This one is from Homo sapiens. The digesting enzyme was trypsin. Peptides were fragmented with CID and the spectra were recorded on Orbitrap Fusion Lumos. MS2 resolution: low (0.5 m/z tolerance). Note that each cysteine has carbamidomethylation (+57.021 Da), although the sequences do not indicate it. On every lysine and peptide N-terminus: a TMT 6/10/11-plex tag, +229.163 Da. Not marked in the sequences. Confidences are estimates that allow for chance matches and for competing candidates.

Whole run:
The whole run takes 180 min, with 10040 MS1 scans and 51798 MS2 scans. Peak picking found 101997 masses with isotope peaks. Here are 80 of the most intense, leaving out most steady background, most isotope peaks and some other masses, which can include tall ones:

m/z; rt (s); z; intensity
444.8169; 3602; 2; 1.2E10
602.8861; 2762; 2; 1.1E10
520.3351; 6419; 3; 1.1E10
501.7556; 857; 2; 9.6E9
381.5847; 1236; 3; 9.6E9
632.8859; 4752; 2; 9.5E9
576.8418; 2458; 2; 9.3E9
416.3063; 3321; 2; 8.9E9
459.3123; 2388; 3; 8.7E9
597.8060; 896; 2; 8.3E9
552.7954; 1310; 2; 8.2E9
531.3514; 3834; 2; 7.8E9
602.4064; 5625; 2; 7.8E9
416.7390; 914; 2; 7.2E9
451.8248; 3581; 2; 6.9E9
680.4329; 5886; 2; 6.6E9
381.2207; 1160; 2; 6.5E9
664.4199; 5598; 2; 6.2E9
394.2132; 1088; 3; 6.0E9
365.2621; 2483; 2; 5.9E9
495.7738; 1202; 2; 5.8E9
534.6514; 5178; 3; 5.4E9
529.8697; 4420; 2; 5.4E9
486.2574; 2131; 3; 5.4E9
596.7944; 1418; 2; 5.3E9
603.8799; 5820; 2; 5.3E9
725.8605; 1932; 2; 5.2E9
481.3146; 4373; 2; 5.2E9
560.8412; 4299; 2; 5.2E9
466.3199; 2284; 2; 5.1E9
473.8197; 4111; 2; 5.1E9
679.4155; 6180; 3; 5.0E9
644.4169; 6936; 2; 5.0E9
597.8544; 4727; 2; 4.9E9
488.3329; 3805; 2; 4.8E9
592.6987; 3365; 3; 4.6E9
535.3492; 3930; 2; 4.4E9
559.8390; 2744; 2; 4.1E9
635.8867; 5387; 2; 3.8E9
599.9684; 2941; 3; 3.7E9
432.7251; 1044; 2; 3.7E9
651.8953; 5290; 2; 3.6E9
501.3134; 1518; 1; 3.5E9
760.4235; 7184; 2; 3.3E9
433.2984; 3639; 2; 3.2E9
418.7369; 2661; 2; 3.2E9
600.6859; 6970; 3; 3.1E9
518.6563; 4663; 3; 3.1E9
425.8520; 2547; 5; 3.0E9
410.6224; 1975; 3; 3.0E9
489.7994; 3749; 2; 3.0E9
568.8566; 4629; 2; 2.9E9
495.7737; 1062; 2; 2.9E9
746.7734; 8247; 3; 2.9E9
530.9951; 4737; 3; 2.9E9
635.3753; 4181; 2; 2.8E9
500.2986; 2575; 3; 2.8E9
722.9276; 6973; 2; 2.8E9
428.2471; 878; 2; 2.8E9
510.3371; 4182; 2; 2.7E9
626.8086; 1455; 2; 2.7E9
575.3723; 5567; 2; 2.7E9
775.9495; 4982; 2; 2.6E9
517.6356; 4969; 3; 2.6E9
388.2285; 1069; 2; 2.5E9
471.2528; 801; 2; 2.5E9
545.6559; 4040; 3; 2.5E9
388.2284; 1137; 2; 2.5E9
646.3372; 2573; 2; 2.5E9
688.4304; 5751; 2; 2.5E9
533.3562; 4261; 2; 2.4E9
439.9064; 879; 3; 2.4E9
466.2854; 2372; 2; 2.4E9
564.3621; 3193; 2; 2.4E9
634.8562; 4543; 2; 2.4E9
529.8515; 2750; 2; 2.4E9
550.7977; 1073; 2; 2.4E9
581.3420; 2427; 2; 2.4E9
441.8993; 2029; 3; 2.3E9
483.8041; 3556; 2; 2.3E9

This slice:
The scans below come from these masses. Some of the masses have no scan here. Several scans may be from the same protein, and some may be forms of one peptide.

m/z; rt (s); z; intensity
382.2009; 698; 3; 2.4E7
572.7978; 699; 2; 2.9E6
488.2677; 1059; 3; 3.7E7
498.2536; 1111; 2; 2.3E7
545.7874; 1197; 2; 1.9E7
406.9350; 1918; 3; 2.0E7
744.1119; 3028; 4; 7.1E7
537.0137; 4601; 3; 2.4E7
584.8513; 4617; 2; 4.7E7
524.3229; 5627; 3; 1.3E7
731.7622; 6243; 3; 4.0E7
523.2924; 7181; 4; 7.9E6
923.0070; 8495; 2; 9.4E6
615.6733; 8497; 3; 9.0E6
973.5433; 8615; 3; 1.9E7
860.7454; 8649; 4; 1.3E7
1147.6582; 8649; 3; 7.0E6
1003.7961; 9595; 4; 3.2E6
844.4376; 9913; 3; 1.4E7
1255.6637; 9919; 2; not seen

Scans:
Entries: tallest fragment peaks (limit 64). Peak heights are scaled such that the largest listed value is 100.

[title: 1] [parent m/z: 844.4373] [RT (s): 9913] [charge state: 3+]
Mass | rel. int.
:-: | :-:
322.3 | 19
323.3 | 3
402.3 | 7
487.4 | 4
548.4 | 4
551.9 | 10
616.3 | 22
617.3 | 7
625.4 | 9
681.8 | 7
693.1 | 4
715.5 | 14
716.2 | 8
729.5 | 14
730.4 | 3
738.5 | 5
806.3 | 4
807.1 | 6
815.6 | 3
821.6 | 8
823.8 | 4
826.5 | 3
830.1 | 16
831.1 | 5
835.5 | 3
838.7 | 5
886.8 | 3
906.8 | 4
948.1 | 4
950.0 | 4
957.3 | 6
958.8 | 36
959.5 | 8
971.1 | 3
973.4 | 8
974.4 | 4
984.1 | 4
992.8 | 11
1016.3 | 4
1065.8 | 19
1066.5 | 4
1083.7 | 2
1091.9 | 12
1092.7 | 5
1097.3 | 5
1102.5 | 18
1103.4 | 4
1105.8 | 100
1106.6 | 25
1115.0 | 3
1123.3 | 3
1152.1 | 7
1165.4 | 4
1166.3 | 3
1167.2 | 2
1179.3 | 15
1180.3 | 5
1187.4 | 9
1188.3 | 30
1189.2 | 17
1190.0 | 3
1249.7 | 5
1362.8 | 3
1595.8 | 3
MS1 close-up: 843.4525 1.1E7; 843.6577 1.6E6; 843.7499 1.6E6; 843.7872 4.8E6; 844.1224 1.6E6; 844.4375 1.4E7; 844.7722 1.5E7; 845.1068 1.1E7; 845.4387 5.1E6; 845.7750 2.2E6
Best match: unknown

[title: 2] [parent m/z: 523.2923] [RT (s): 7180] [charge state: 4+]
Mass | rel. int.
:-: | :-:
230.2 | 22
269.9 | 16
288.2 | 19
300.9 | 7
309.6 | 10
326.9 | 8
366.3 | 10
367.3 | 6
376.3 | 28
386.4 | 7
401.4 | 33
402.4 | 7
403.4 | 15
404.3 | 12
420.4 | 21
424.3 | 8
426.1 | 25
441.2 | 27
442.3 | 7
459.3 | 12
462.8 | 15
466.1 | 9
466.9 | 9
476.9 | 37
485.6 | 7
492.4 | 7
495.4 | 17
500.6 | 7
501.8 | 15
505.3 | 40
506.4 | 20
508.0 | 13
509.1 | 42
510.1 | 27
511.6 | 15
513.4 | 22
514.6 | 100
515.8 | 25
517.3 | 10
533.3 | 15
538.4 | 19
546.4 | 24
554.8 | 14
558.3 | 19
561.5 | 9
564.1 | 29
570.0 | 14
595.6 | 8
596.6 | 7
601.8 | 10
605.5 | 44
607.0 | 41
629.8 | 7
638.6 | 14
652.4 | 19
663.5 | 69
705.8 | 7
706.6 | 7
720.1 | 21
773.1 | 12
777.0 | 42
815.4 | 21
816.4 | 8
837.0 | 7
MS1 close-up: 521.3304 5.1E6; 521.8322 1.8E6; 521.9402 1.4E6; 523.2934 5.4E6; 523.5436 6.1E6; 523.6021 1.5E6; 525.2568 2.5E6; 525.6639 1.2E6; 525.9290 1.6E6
Best match: VGCPGDHLFLLNHILR (firm)
Matched peaks: 663.5 [b10^2+]; 777.0 [b12^2+]; 607.0 [b9^2+]; 476.9 [b7^2+]; 401.4 [y3]; 546.4 [b3]; 513.4 [y8^2+]; 720.1 [b11^2+]; 815.4 [b6]; 538.4 [y4]; 288.2 [y2]; 652.4 [y5]; 269.9 [y4^2+]; 533.3 [b8^2+]; 638.6 [y10^2+]; 570.0 [y9^2+]; 773.1 [y13^2+]; 326.9 [y5^2+]; 816.4 [b6 isotope]; 386.4 [b2]; 402.4 [y3 isotope]

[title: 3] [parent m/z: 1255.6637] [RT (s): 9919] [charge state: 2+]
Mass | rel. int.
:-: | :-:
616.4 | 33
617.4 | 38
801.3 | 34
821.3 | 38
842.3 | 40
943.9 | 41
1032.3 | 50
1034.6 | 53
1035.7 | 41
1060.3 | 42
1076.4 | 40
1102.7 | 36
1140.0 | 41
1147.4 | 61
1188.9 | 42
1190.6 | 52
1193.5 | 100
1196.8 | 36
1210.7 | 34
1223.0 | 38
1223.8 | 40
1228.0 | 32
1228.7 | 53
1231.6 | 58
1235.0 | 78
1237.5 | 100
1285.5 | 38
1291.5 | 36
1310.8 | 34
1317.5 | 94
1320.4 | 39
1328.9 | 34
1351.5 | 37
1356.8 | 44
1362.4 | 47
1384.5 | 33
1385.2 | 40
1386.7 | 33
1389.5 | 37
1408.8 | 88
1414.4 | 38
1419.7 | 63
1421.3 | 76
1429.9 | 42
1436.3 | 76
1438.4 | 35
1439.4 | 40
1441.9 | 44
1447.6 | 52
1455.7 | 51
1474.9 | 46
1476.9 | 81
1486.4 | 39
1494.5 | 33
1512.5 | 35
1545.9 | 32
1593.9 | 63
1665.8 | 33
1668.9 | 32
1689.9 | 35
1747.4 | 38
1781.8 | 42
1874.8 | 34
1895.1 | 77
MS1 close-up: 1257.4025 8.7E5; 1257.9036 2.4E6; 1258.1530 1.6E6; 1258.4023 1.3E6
Best match: GDVDILMEFLLN(deam)VTTAPEFR (speculative); or GDVDILMEFLLNVTTAPEFR at M+1 (speculative)
Matched peaks (best match): 1408.8 [y12]; 1895.1 [y16]; 1231.6 [b9-H2O]; 1781.8 [y15]; 842.3 [b6]; 821.3 [y7]; 1102.7 [b8]; 1689.9 [b13]; 616.4 [b4]; 1668.9 [y14]

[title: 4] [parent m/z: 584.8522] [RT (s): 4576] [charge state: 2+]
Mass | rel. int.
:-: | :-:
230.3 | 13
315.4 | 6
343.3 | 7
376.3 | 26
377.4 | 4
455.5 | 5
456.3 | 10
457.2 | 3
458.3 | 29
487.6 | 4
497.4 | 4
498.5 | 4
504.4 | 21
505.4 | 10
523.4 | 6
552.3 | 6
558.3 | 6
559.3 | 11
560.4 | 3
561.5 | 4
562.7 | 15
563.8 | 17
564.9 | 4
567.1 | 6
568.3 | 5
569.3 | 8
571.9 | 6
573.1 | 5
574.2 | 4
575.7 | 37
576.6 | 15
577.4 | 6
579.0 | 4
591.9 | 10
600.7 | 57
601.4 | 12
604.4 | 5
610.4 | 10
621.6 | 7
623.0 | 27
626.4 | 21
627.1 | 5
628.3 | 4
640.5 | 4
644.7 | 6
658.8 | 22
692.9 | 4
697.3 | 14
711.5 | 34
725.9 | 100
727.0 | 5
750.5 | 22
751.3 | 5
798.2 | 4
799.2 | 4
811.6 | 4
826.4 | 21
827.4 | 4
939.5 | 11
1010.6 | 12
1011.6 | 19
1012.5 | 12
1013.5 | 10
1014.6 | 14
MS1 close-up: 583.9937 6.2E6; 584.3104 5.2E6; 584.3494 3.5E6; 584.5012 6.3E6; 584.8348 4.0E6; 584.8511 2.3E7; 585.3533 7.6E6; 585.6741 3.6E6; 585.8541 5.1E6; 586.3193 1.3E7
Best match: unassigned

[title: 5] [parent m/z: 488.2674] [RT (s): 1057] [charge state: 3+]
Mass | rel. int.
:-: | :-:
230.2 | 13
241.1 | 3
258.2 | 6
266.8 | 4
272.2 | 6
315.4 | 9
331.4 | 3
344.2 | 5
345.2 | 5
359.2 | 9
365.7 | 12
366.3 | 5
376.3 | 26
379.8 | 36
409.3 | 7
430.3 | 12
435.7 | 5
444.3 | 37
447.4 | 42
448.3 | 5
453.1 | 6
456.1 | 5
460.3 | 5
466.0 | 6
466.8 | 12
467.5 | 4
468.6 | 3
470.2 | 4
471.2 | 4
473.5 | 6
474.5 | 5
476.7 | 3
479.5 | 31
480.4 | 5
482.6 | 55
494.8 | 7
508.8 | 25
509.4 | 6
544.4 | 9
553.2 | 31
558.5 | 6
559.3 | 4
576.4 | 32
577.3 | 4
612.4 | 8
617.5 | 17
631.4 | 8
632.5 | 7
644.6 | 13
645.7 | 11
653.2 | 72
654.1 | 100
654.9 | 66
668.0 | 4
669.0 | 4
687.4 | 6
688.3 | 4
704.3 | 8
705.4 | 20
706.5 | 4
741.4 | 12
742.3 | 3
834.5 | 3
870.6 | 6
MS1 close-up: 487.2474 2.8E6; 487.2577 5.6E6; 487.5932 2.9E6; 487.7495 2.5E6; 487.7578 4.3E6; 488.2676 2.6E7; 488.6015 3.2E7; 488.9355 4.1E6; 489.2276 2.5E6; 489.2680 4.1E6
Best match: ERNEEEAK (firm)
Matched peaks: 482.6 [prec-H2O^3+]; 447.4 [y2]; 444.3 [b5^2+]; 379.8 [b4^2+]; 576.4 [y3]; 553.2 [y7^2+]; 376.3 [y1]; 508.8 [b6^2+]; 705.4 [y4]; 430.3 [y2-NH3]; 741.4 [b4-NH3]; 315.4 [b3^2+]; 359.2 [b1]; 544.4 [b7^2+]; 612.4 [b3-NH3]; 448.3 [y2 isotope]; 706.5 [y4 isotope]; 577.3 [y3 isotope]; 834.5 [y5]; 742.3 [b4-NH3 isotope]

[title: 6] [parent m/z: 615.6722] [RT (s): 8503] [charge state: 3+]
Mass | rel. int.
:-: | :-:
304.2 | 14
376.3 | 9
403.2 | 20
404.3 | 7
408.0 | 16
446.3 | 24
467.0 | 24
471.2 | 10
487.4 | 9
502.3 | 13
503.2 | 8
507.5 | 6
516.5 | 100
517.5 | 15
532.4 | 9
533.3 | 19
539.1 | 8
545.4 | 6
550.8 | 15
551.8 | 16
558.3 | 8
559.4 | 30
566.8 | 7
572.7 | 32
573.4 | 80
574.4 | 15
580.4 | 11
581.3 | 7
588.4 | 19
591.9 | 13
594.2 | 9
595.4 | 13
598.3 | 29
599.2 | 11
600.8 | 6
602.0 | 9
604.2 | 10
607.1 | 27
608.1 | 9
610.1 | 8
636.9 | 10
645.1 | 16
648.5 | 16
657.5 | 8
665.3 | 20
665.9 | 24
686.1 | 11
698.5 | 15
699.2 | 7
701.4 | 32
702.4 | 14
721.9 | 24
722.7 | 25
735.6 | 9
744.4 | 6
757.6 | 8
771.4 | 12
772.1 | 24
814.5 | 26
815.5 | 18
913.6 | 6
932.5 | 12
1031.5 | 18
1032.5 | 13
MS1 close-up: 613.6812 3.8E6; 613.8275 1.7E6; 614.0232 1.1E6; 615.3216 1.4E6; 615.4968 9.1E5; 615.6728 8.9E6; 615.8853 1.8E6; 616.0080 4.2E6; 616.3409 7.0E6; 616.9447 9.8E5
Best match: LSQMDQVIQGLVER (firm)
Matched peaks: 516.5 [y4 or b7^2+]; 573.4 [y5]; 701.4 [y6]; 572.7 [b8^2+]; 814.5 [y7]; 721.9 [b11^2+]; 403.2 [y3]; 665.3 [b10^2+]; 1031.5 [b7]; 815.5 [y7 isotope]; 408.0 [y7^2+]; 574.4 [y5 isotope]; 702.4 [y6 isotope]; 304.2 [y2]; 1032.5 [b7 isotope]; 932.5 [b6]; 771.4 [b12^2+]; 636.9 [b9^2+]; 558.3 [b3]; 404.3 [y3 isotope]; 507.5 [b7-H2O^2+]; 913.6 [y8]

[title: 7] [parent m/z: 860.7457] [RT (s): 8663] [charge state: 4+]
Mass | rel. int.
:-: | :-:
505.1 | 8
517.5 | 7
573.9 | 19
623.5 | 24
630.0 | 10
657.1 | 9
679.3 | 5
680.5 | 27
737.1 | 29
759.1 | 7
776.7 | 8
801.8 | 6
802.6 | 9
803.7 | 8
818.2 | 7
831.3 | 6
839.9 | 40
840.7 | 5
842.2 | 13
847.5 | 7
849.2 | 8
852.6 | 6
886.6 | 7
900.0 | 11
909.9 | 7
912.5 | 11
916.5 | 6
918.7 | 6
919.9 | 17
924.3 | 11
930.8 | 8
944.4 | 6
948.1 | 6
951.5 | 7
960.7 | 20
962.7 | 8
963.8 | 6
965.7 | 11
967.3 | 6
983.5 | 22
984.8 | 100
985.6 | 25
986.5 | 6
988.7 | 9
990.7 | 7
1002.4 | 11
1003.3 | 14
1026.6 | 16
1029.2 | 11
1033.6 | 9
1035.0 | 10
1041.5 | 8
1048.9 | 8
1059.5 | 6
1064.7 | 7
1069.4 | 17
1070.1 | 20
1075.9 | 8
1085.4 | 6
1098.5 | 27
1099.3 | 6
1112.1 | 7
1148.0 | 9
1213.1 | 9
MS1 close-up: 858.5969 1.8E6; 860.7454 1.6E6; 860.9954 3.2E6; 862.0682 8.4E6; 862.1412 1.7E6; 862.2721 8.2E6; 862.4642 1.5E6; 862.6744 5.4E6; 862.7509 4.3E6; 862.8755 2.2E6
Best match: NAYTPQEIVGGIPDSEQLLPELLKK (good)
Matched peaks: 984.8 [y13^2+]; 737.1 [b12^2+]; 1098.5 [y16^2+]; 1070.1 [y15^2+]; 1148.0 [y17^2+]; 1033.6 [b7]; 657.1 [y13^3+]; 1041.5 [y14^2+]; 679.3 [b4]

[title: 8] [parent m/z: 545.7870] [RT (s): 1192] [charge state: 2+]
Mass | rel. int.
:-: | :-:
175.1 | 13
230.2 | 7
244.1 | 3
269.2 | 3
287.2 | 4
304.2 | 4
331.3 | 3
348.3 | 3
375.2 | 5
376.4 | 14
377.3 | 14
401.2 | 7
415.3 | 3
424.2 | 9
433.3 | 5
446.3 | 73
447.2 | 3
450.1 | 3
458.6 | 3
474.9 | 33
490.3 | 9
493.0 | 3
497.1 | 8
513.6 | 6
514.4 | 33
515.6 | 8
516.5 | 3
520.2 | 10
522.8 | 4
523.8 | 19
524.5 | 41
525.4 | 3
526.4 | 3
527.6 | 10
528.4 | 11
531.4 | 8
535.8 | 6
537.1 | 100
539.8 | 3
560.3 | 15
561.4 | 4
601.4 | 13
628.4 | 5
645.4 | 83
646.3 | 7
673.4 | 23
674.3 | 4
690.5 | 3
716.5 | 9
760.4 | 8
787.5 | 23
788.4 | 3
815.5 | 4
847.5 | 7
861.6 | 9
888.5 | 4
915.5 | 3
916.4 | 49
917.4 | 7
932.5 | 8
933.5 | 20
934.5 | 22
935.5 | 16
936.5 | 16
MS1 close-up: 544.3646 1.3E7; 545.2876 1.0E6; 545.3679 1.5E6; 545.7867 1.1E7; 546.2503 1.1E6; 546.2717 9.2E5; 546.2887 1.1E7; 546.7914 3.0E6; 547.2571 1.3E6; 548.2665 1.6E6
Best match: TDNINER (firm)
Matched peaks: 537.1 [prec-H2O^2+]; 645.4 [y5]; 446.3 [b2]; 916.4 [b6]; 787.5 [b5]; 673.4 [b4]; 560.3 [b3]; 175.1 [y1]; 760.4 [y6]; 531.4 [y4]; 917.4 [b6 isotope]; 401.2 [y3-NH3]; 646.3 [y5 isotope]; 628.4 [y5-NH3]; 304.2 [y2]; 674.3 [b4 isotope]; 888.5 [a6]; 287.2 [y2-NH3]; 561.4 [b3 isotope]; 788.4 [b5 isotope]; 331.3 [b1]; 447.2 [b2 isotope]

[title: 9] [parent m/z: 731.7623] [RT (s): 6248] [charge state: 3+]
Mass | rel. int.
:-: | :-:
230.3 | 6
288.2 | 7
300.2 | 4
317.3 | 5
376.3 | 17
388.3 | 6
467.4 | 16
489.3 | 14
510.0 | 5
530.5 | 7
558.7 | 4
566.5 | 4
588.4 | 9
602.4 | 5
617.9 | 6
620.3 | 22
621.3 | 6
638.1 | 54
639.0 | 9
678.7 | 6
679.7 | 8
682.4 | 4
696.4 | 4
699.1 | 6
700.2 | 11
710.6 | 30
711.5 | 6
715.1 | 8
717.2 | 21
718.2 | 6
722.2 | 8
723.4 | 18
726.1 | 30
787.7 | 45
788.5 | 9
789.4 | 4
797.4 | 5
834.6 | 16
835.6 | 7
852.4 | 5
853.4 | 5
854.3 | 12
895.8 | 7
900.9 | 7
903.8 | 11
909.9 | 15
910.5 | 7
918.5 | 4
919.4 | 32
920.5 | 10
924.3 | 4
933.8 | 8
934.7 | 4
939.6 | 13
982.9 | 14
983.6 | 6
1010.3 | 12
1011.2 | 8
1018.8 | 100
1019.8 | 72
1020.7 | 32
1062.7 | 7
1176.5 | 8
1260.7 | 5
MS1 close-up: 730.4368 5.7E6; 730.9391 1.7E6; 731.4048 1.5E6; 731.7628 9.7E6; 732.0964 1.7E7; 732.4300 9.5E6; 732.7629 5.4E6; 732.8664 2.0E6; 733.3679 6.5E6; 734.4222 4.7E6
Best match: SATMPSDVLEVTKK (firm)
Matched peaks: 638.1 [y7^2+]; 787.7 [y10^2+]; 919.4 [b7]; 726.1 [prec-H2O^3+]; 620.3 [b4]; 376.3 [y1]; 834.6 [y3]; 467.4 [y4^2+]; 909.9 [b13^2+]; 489.3 [b3]; 903.8 [y12^2+]; 920.5 [b7 isotope]; 588.4 [y6^2+]; 933.8 [y4]; 1062.7 [y5]; 835.6 [y3 isotope]; 388.3 [b2]; 621.3 [b4 isotope]; 317.3 [b1]; 1260.7 [b10]; 510.0 [b8^2+]; 602.4 [b4-H2O]; 934.7 [y4 isotope]; 566.5 [b9^2+]

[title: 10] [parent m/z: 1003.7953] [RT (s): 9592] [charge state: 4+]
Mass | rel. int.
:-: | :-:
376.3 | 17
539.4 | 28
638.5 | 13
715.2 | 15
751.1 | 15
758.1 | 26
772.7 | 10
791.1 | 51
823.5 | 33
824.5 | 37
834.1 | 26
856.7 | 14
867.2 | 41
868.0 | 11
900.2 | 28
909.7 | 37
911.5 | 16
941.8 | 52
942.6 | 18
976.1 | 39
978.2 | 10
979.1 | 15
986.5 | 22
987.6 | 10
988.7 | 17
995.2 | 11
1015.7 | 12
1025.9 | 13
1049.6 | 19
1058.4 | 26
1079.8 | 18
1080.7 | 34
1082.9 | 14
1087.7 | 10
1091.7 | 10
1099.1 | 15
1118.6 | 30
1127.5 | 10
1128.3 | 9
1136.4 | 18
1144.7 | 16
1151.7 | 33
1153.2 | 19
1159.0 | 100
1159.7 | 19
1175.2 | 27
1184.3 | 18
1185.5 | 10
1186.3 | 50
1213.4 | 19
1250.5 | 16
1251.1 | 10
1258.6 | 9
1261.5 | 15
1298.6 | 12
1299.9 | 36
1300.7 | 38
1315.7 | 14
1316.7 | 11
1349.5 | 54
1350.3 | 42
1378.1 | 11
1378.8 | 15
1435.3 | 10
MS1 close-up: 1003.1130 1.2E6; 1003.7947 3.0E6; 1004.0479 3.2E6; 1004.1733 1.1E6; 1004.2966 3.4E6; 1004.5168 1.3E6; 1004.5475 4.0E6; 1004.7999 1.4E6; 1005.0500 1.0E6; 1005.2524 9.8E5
Best match: SLVDIDLSSLRDPAGIFELVEVVGNGTYGQVYK (firm)
Matched peaks: 1349.5 [b23^2+]; 941.8 [b16^2+]; 1299.9 [b22^2+]; 823.5 [y5]; 539.4 [y2]; 986.5 [y6]; 1159.7 [b9]; 1136.4 [b19^2+]; 1079.8 [b18^2+]; 376.3 [y1]; 1250.5 [b21^2+]; 1144.7 [y8]; 715.2 [b11^2+]; 856.7 [b14^2+]; 1315.7 [y10]; 638.5 [y3]; 1298.6 [y10-NH3]; 1378.1 [b24^2+]; 1316.7 [y10 isotope]; 772.7 [b12^2+]; 1087.7 [y7]; 987.6 [y6 isotope]; 1258.6 [y9]

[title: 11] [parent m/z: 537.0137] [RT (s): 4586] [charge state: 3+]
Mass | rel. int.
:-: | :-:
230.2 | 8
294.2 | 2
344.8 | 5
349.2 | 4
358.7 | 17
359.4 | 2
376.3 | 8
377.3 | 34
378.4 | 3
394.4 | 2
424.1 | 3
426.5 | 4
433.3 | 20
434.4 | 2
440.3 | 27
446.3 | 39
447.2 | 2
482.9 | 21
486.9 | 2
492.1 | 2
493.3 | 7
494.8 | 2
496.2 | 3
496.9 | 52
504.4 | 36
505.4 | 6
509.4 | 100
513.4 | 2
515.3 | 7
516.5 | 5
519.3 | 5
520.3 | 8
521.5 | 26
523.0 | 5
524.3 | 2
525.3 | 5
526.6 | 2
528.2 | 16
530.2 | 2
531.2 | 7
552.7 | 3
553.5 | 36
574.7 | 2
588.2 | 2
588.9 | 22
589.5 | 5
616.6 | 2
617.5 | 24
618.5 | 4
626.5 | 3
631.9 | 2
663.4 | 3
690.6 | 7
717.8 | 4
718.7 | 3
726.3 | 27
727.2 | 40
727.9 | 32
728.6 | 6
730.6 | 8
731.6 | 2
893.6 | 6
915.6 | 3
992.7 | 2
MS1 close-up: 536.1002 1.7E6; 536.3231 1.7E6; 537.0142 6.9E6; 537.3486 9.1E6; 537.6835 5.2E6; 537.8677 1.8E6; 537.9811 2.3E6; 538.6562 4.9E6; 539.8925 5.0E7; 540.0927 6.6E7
Best match: KEYLIAGK (firm)
Matched peaks: 496.9 [b4^2+]; 553.5 [b5^2+]; 504.4 [y3]; 440.3 [b3^2+]; 617.5 [y4]; 588.9 [b6^2+]; 433.3 [y2]; 358.7 [b2^2+]; 376.3 [y1]; 730.6 [y5]; 505.4 [y3 isotope]; 893.6 [y6]; 618.5 [y4 isotope]; 434.4 [y2 isotope]; 731.6 [y5 isotope]; 992.7 [b4]

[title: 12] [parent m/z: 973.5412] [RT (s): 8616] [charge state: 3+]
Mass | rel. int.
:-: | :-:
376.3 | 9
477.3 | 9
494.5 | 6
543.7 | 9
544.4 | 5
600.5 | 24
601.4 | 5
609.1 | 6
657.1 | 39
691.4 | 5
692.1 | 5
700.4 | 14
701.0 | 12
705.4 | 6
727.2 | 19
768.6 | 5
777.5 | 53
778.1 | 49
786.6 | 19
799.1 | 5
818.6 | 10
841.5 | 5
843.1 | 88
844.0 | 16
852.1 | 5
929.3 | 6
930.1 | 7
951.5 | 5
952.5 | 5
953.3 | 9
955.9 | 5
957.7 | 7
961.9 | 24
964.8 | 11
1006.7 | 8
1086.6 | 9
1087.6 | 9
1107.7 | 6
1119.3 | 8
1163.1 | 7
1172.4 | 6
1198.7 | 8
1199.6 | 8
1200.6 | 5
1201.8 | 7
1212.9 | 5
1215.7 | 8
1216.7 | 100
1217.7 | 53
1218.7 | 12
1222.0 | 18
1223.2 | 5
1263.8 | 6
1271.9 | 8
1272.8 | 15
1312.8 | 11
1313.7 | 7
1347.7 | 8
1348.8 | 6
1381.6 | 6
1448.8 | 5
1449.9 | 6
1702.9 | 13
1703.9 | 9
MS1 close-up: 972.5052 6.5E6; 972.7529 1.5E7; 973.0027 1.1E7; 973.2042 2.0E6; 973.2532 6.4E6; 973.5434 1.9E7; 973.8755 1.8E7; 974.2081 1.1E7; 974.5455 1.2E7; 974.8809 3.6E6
Best match: LNSN(deam)TQVVLLSATMPSDVLEVTK (tentative); or LNSNTQ(deam)VVLLSATMPSDVLEVTK (speculative); or LN(deam)SNTQVVLLSATMPSDVLEVTK (speculative)
Matched peaks (best match): 1216.7 [y9]; 843.1 [b14-H2O^2+]; 1217.7 [y9 isotope]; 777.5 [b13-H2O^2+]; 657.1 [b10^2+]; 600.5 [b9^2+]; 786.6 [b13^2+]; 1222.0 [b21^2+]; 700.4 [b11^2+]; 1702.9 [b14]; 1312.8 [b10]; 818.6 [y5]; 477.3 [y2]; 543.7 [b8^2+]; 376.3 [y1]; 1086.6 [b8]; 1703.9 [b14 isotope]; 1199.6 [b9 or y9-NH3]; 1198.7 [y9-H2O]; 1347.7 [y10]; 957.7 [y16-H2O^2+]; 1163.1 [b20-H2O^2+]; 1313.7 [b10 isotope]; 705.4 [y4]; 1172.4 [b20^2+]; 1107.7 [b19^2+]; 609.1 [y9^2+]; 1348.8 [y10 isotope]; 691.4 [b11-H2O^2+]; 1212.9 [b21-H2O^2+]; 544.4 [b3]; 1448.8 [y11]

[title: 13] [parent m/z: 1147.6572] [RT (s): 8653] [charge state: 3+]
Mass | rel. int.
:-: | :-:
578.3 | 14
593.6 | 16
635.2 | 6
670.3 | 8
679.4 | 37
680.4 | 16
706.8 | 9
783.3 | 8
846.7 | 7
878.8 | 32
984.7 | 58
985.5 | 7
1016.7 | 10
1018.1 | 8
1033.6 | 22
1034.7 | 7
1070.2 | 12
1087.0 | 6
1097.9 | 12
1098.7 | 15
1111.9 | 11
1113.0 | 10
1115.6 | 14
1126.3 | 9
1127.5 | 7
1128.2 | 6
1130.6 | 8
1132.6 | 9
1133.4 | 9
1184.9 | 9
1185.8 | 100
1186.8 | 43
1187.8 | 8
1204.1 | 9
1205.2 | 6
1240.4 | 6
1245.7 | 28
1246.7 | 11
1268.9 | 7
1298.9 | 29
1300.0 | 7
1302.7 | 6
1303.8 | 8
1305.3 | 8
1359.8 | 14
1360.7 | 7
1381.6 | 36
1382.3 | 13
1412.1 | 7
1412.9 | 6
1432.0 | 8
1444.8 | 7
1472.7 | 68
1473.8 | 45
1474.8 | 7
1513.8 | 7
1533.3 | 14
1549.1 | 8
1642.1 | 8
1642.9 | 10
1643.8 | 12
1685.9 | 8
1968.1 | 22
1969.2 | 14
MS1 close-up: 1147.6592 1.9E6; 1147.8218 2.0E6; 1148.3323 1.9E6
Best match: NAYTPQEIVGGIPDSEQLLPELLKK at M+1 (good)
Matched peaks: 1185.8 [y6]; 1472.7 [b12]; 984.7 [y13^2+]; 1473.8 [b12 isotope]; 1186.8 [y6 isotope]; 679.4 [b4]; 1381.6 [y21^2+]; 878.8 [y11^2+]; 1298.9 [y7]; 1245.7 [b9]; 1968.1 [y13]; 1033.6 [b7]; 593.6 [y6^2+]; 680.4 [b4 isotope]; 1359.8 [b11]; 578.3 [b3]; 1533.3 [b24^2+]; 1969.2 [y13 isotope]; 1097.9 [y16^2+]; 1246.7 [b9 isotope]; 706.8 [y8^2+]; 1204.1 [y18^2+]; 1432.0 [y22^2+]; 1549.1 [y24^2+]; 1300.0 [y7 isotope]; 1360.7 [b11 isotope]; 846.7 [y3]; 1412.1 [y8]; 1268.9 [y19^2+]; 1034.7 [b7 isotope]; 1513.8 [y23^2+]; 1302.7 [b10]; 1412.9 [y8 isotope]

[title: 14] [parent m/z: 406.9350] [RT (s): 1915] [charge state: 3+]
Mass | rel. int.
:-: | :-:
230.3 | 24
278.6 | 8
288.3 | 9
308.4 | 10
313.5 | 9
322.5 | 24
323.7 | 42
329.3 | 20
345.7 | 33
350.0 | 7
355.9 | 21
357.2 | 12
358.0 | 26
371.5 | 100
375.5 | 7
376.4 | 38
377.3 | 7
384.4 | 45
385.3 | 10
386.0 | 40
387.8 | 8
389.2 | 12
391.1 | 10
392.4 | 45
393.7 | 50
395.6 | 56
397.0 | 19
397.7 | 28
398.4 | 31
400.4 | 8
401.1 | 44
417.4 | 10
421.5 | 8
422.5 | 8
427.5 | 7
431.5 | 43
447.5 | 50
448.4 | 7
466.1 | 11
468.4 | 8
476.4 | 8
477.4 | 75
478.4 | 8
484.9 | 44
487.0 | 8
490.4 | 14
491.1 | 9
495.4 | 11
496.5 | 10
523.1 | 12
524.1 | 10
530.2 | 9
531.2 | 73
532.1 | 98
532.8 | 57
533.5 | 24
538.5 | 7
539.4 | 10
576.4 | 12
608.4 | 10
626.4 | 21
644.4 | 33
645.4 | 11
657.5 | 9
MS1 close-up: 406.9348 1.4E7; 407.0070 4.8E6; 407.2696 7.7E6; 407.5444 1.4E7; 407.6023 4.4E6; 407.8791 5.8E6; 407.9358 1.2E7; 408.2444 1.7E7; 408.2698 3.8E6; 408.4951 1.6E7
Best match: RVASVTK (firm)
Matched peaks: 371.5 [b5^2+]; 477.4 [y2]; 401.1 [prec-H2O^3+]; 386.0 [b1]; 376.4 [y1]; 576.4 [y3]; 417.4 [y6^2+]; 478.4 [y2 isotope]; 422.5 [b6^2+]; 377.3 [y1 isotope]

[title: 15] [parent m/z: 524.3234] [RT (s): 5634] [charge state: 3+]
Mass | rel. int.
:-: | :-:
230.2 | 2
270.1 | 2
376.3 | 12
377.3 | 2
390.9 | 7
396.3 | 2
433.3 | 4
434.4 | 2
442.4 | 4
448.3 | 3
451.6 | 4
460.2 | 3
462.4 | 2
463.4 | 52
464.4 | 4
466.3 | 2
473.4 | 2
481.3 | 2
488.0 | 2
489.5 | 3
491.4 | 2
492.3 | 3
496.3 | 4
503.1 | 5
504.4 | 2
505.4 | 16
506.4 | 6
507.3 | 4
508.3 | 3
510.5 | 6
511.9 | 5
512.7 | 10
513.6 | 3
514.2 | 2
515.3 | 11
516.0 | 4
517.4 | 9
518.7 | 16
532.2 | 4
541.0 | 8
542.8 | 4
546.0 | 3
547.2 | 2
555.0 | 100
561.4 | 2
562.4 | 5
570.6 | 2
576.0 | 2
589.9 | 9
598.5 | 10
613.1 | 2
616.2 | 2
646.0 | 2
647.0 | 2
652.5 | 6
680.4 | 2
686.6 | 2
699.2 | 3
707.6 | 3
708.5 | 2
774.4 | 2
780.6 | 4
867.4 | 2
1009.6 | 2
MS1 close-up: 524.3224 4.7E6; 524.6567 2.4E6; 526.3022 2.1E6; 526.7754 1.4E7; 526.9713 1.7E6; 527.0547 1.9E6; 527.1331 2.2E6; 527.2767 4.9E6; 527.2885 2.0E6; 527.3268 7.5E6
Best match: VLPIQDNVSK (firm)
Matched peaks: 555.0 [b8^2+]; 463.4 [y2]; 505.4 [b7^2+]; 518.7 [prec-H2O^3+]; 376.3 [y1]; 598.5 [b9^2+]; 390.9 [b5^2+]; 652.5 [b4]; 562.4 [y3]; 442.4 [b2]; 464.4 [y2 isotope]; 780.6 [b5]; 448.3 [b6^2+]; 460.2 [y6^2+]; 1009.6 [b7]; 774.4 [y5-NH3]; 377.3 [y1 isotope]

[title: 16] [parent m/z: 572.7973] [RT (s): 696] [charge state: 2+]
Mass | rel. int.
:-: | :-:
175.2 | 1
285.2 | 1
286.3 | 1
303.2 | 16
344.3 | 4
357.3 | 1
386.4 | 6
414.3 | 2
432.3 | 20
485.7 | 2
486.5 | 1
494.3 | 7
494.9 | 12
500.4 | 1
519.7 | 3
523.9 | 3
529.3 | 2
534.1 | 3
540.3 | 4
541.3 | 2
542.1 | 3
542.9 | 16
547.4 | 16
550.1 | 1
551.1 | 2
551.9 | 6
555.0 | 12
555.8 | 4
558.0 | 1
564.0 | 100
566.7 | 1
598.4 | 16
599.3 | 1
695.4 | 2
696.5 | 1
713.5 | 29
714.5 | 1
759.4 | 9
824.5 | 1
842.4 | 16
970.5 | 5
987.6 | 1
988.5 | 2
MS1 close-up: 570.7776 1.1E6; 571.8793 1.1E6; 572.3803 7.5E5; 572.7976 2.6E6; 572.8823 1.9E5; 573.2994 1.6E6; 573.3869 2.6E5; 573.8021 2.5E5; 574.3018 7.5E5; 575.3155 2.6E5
Best match: RPDDEQR (good)
Matched peaks: 564.0 [prec-H2O^2+]; 713.5 [b4]; 432.3 [y3]; 598.4 [b3]; 547.4 [y4]; 842.4 [b5]; 303.2 [y2]; 759.4 [y6]; 386.4 [b1]; 970.5 [b6]; 529.3 [y4-H2O]; 695.4 [b4-H2O]; 714.5 [b4 isotope]; 175.2 [y1]; 599.3 [b3 isotope]; 824.5 [b5-H2O]

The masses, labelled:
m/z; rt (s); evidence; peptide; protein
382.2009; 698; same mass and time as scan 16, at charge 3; RPDDEQR; RELCH
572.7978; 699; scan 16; RPDDEQR; RELCH
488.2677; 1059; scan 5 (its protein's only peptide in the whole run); ERNEEEAK; RSRC1 (rests on one peptide)
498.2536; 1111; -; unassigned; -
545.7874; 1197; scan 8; TDNINER; ITSN2
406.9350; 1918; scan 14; RVASVTK; ZNF592
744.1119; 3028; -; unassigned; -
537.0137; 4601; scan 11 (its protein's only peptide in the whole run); KEYLIAGK; TIMP2 (rests on one peptide)
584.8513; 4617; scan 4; unassigned; -
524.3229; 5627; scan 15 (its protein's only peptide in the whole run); VLPIQDNVSK; FAM114A2 (rests on one peptide)
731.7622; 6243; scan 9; SATMPSDVLEVTKK; EIF4A1
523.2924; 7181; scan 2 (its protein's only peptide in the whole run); VGCPGDHLFLLNHILR; EPG5 (rests on one peptide)
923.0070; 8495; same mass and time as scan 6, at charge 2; LSQMDQVIQGLVER; PIGO
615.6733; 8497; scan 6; LSQMDQVIQGLVER; PIGO
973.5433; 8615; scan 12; LNSN(deam)TQVVLLSATMPSDVLEVTK (site uncertain); EIF4A1
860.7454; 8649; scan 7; NAYTPQEIVGGIPDSEQLLPELLKK; GALNS
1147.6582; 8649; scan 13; NAYTPQEIVGGIPDSEQLLPELLKK at M+1; GALNS
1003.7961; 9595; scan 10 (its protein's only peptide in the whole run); SLVDIDLSSLRDPAGIFELVEVVGNGTYGQVYK; MAP4K4 (rests on one peptide)
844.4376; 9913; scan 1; unassigned; -
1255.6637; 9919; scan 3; GDVDILMEFLLN(deam)VTTAPEFR (only a guess); UQCRC2, if the peptide is right

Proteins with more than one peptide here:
- Scans 9 and 12: 2 peptides of Eukaryotic initiation factor 4A-I (EIF4A1, P60842). These scans cover residues 203-226 of its 406 residues.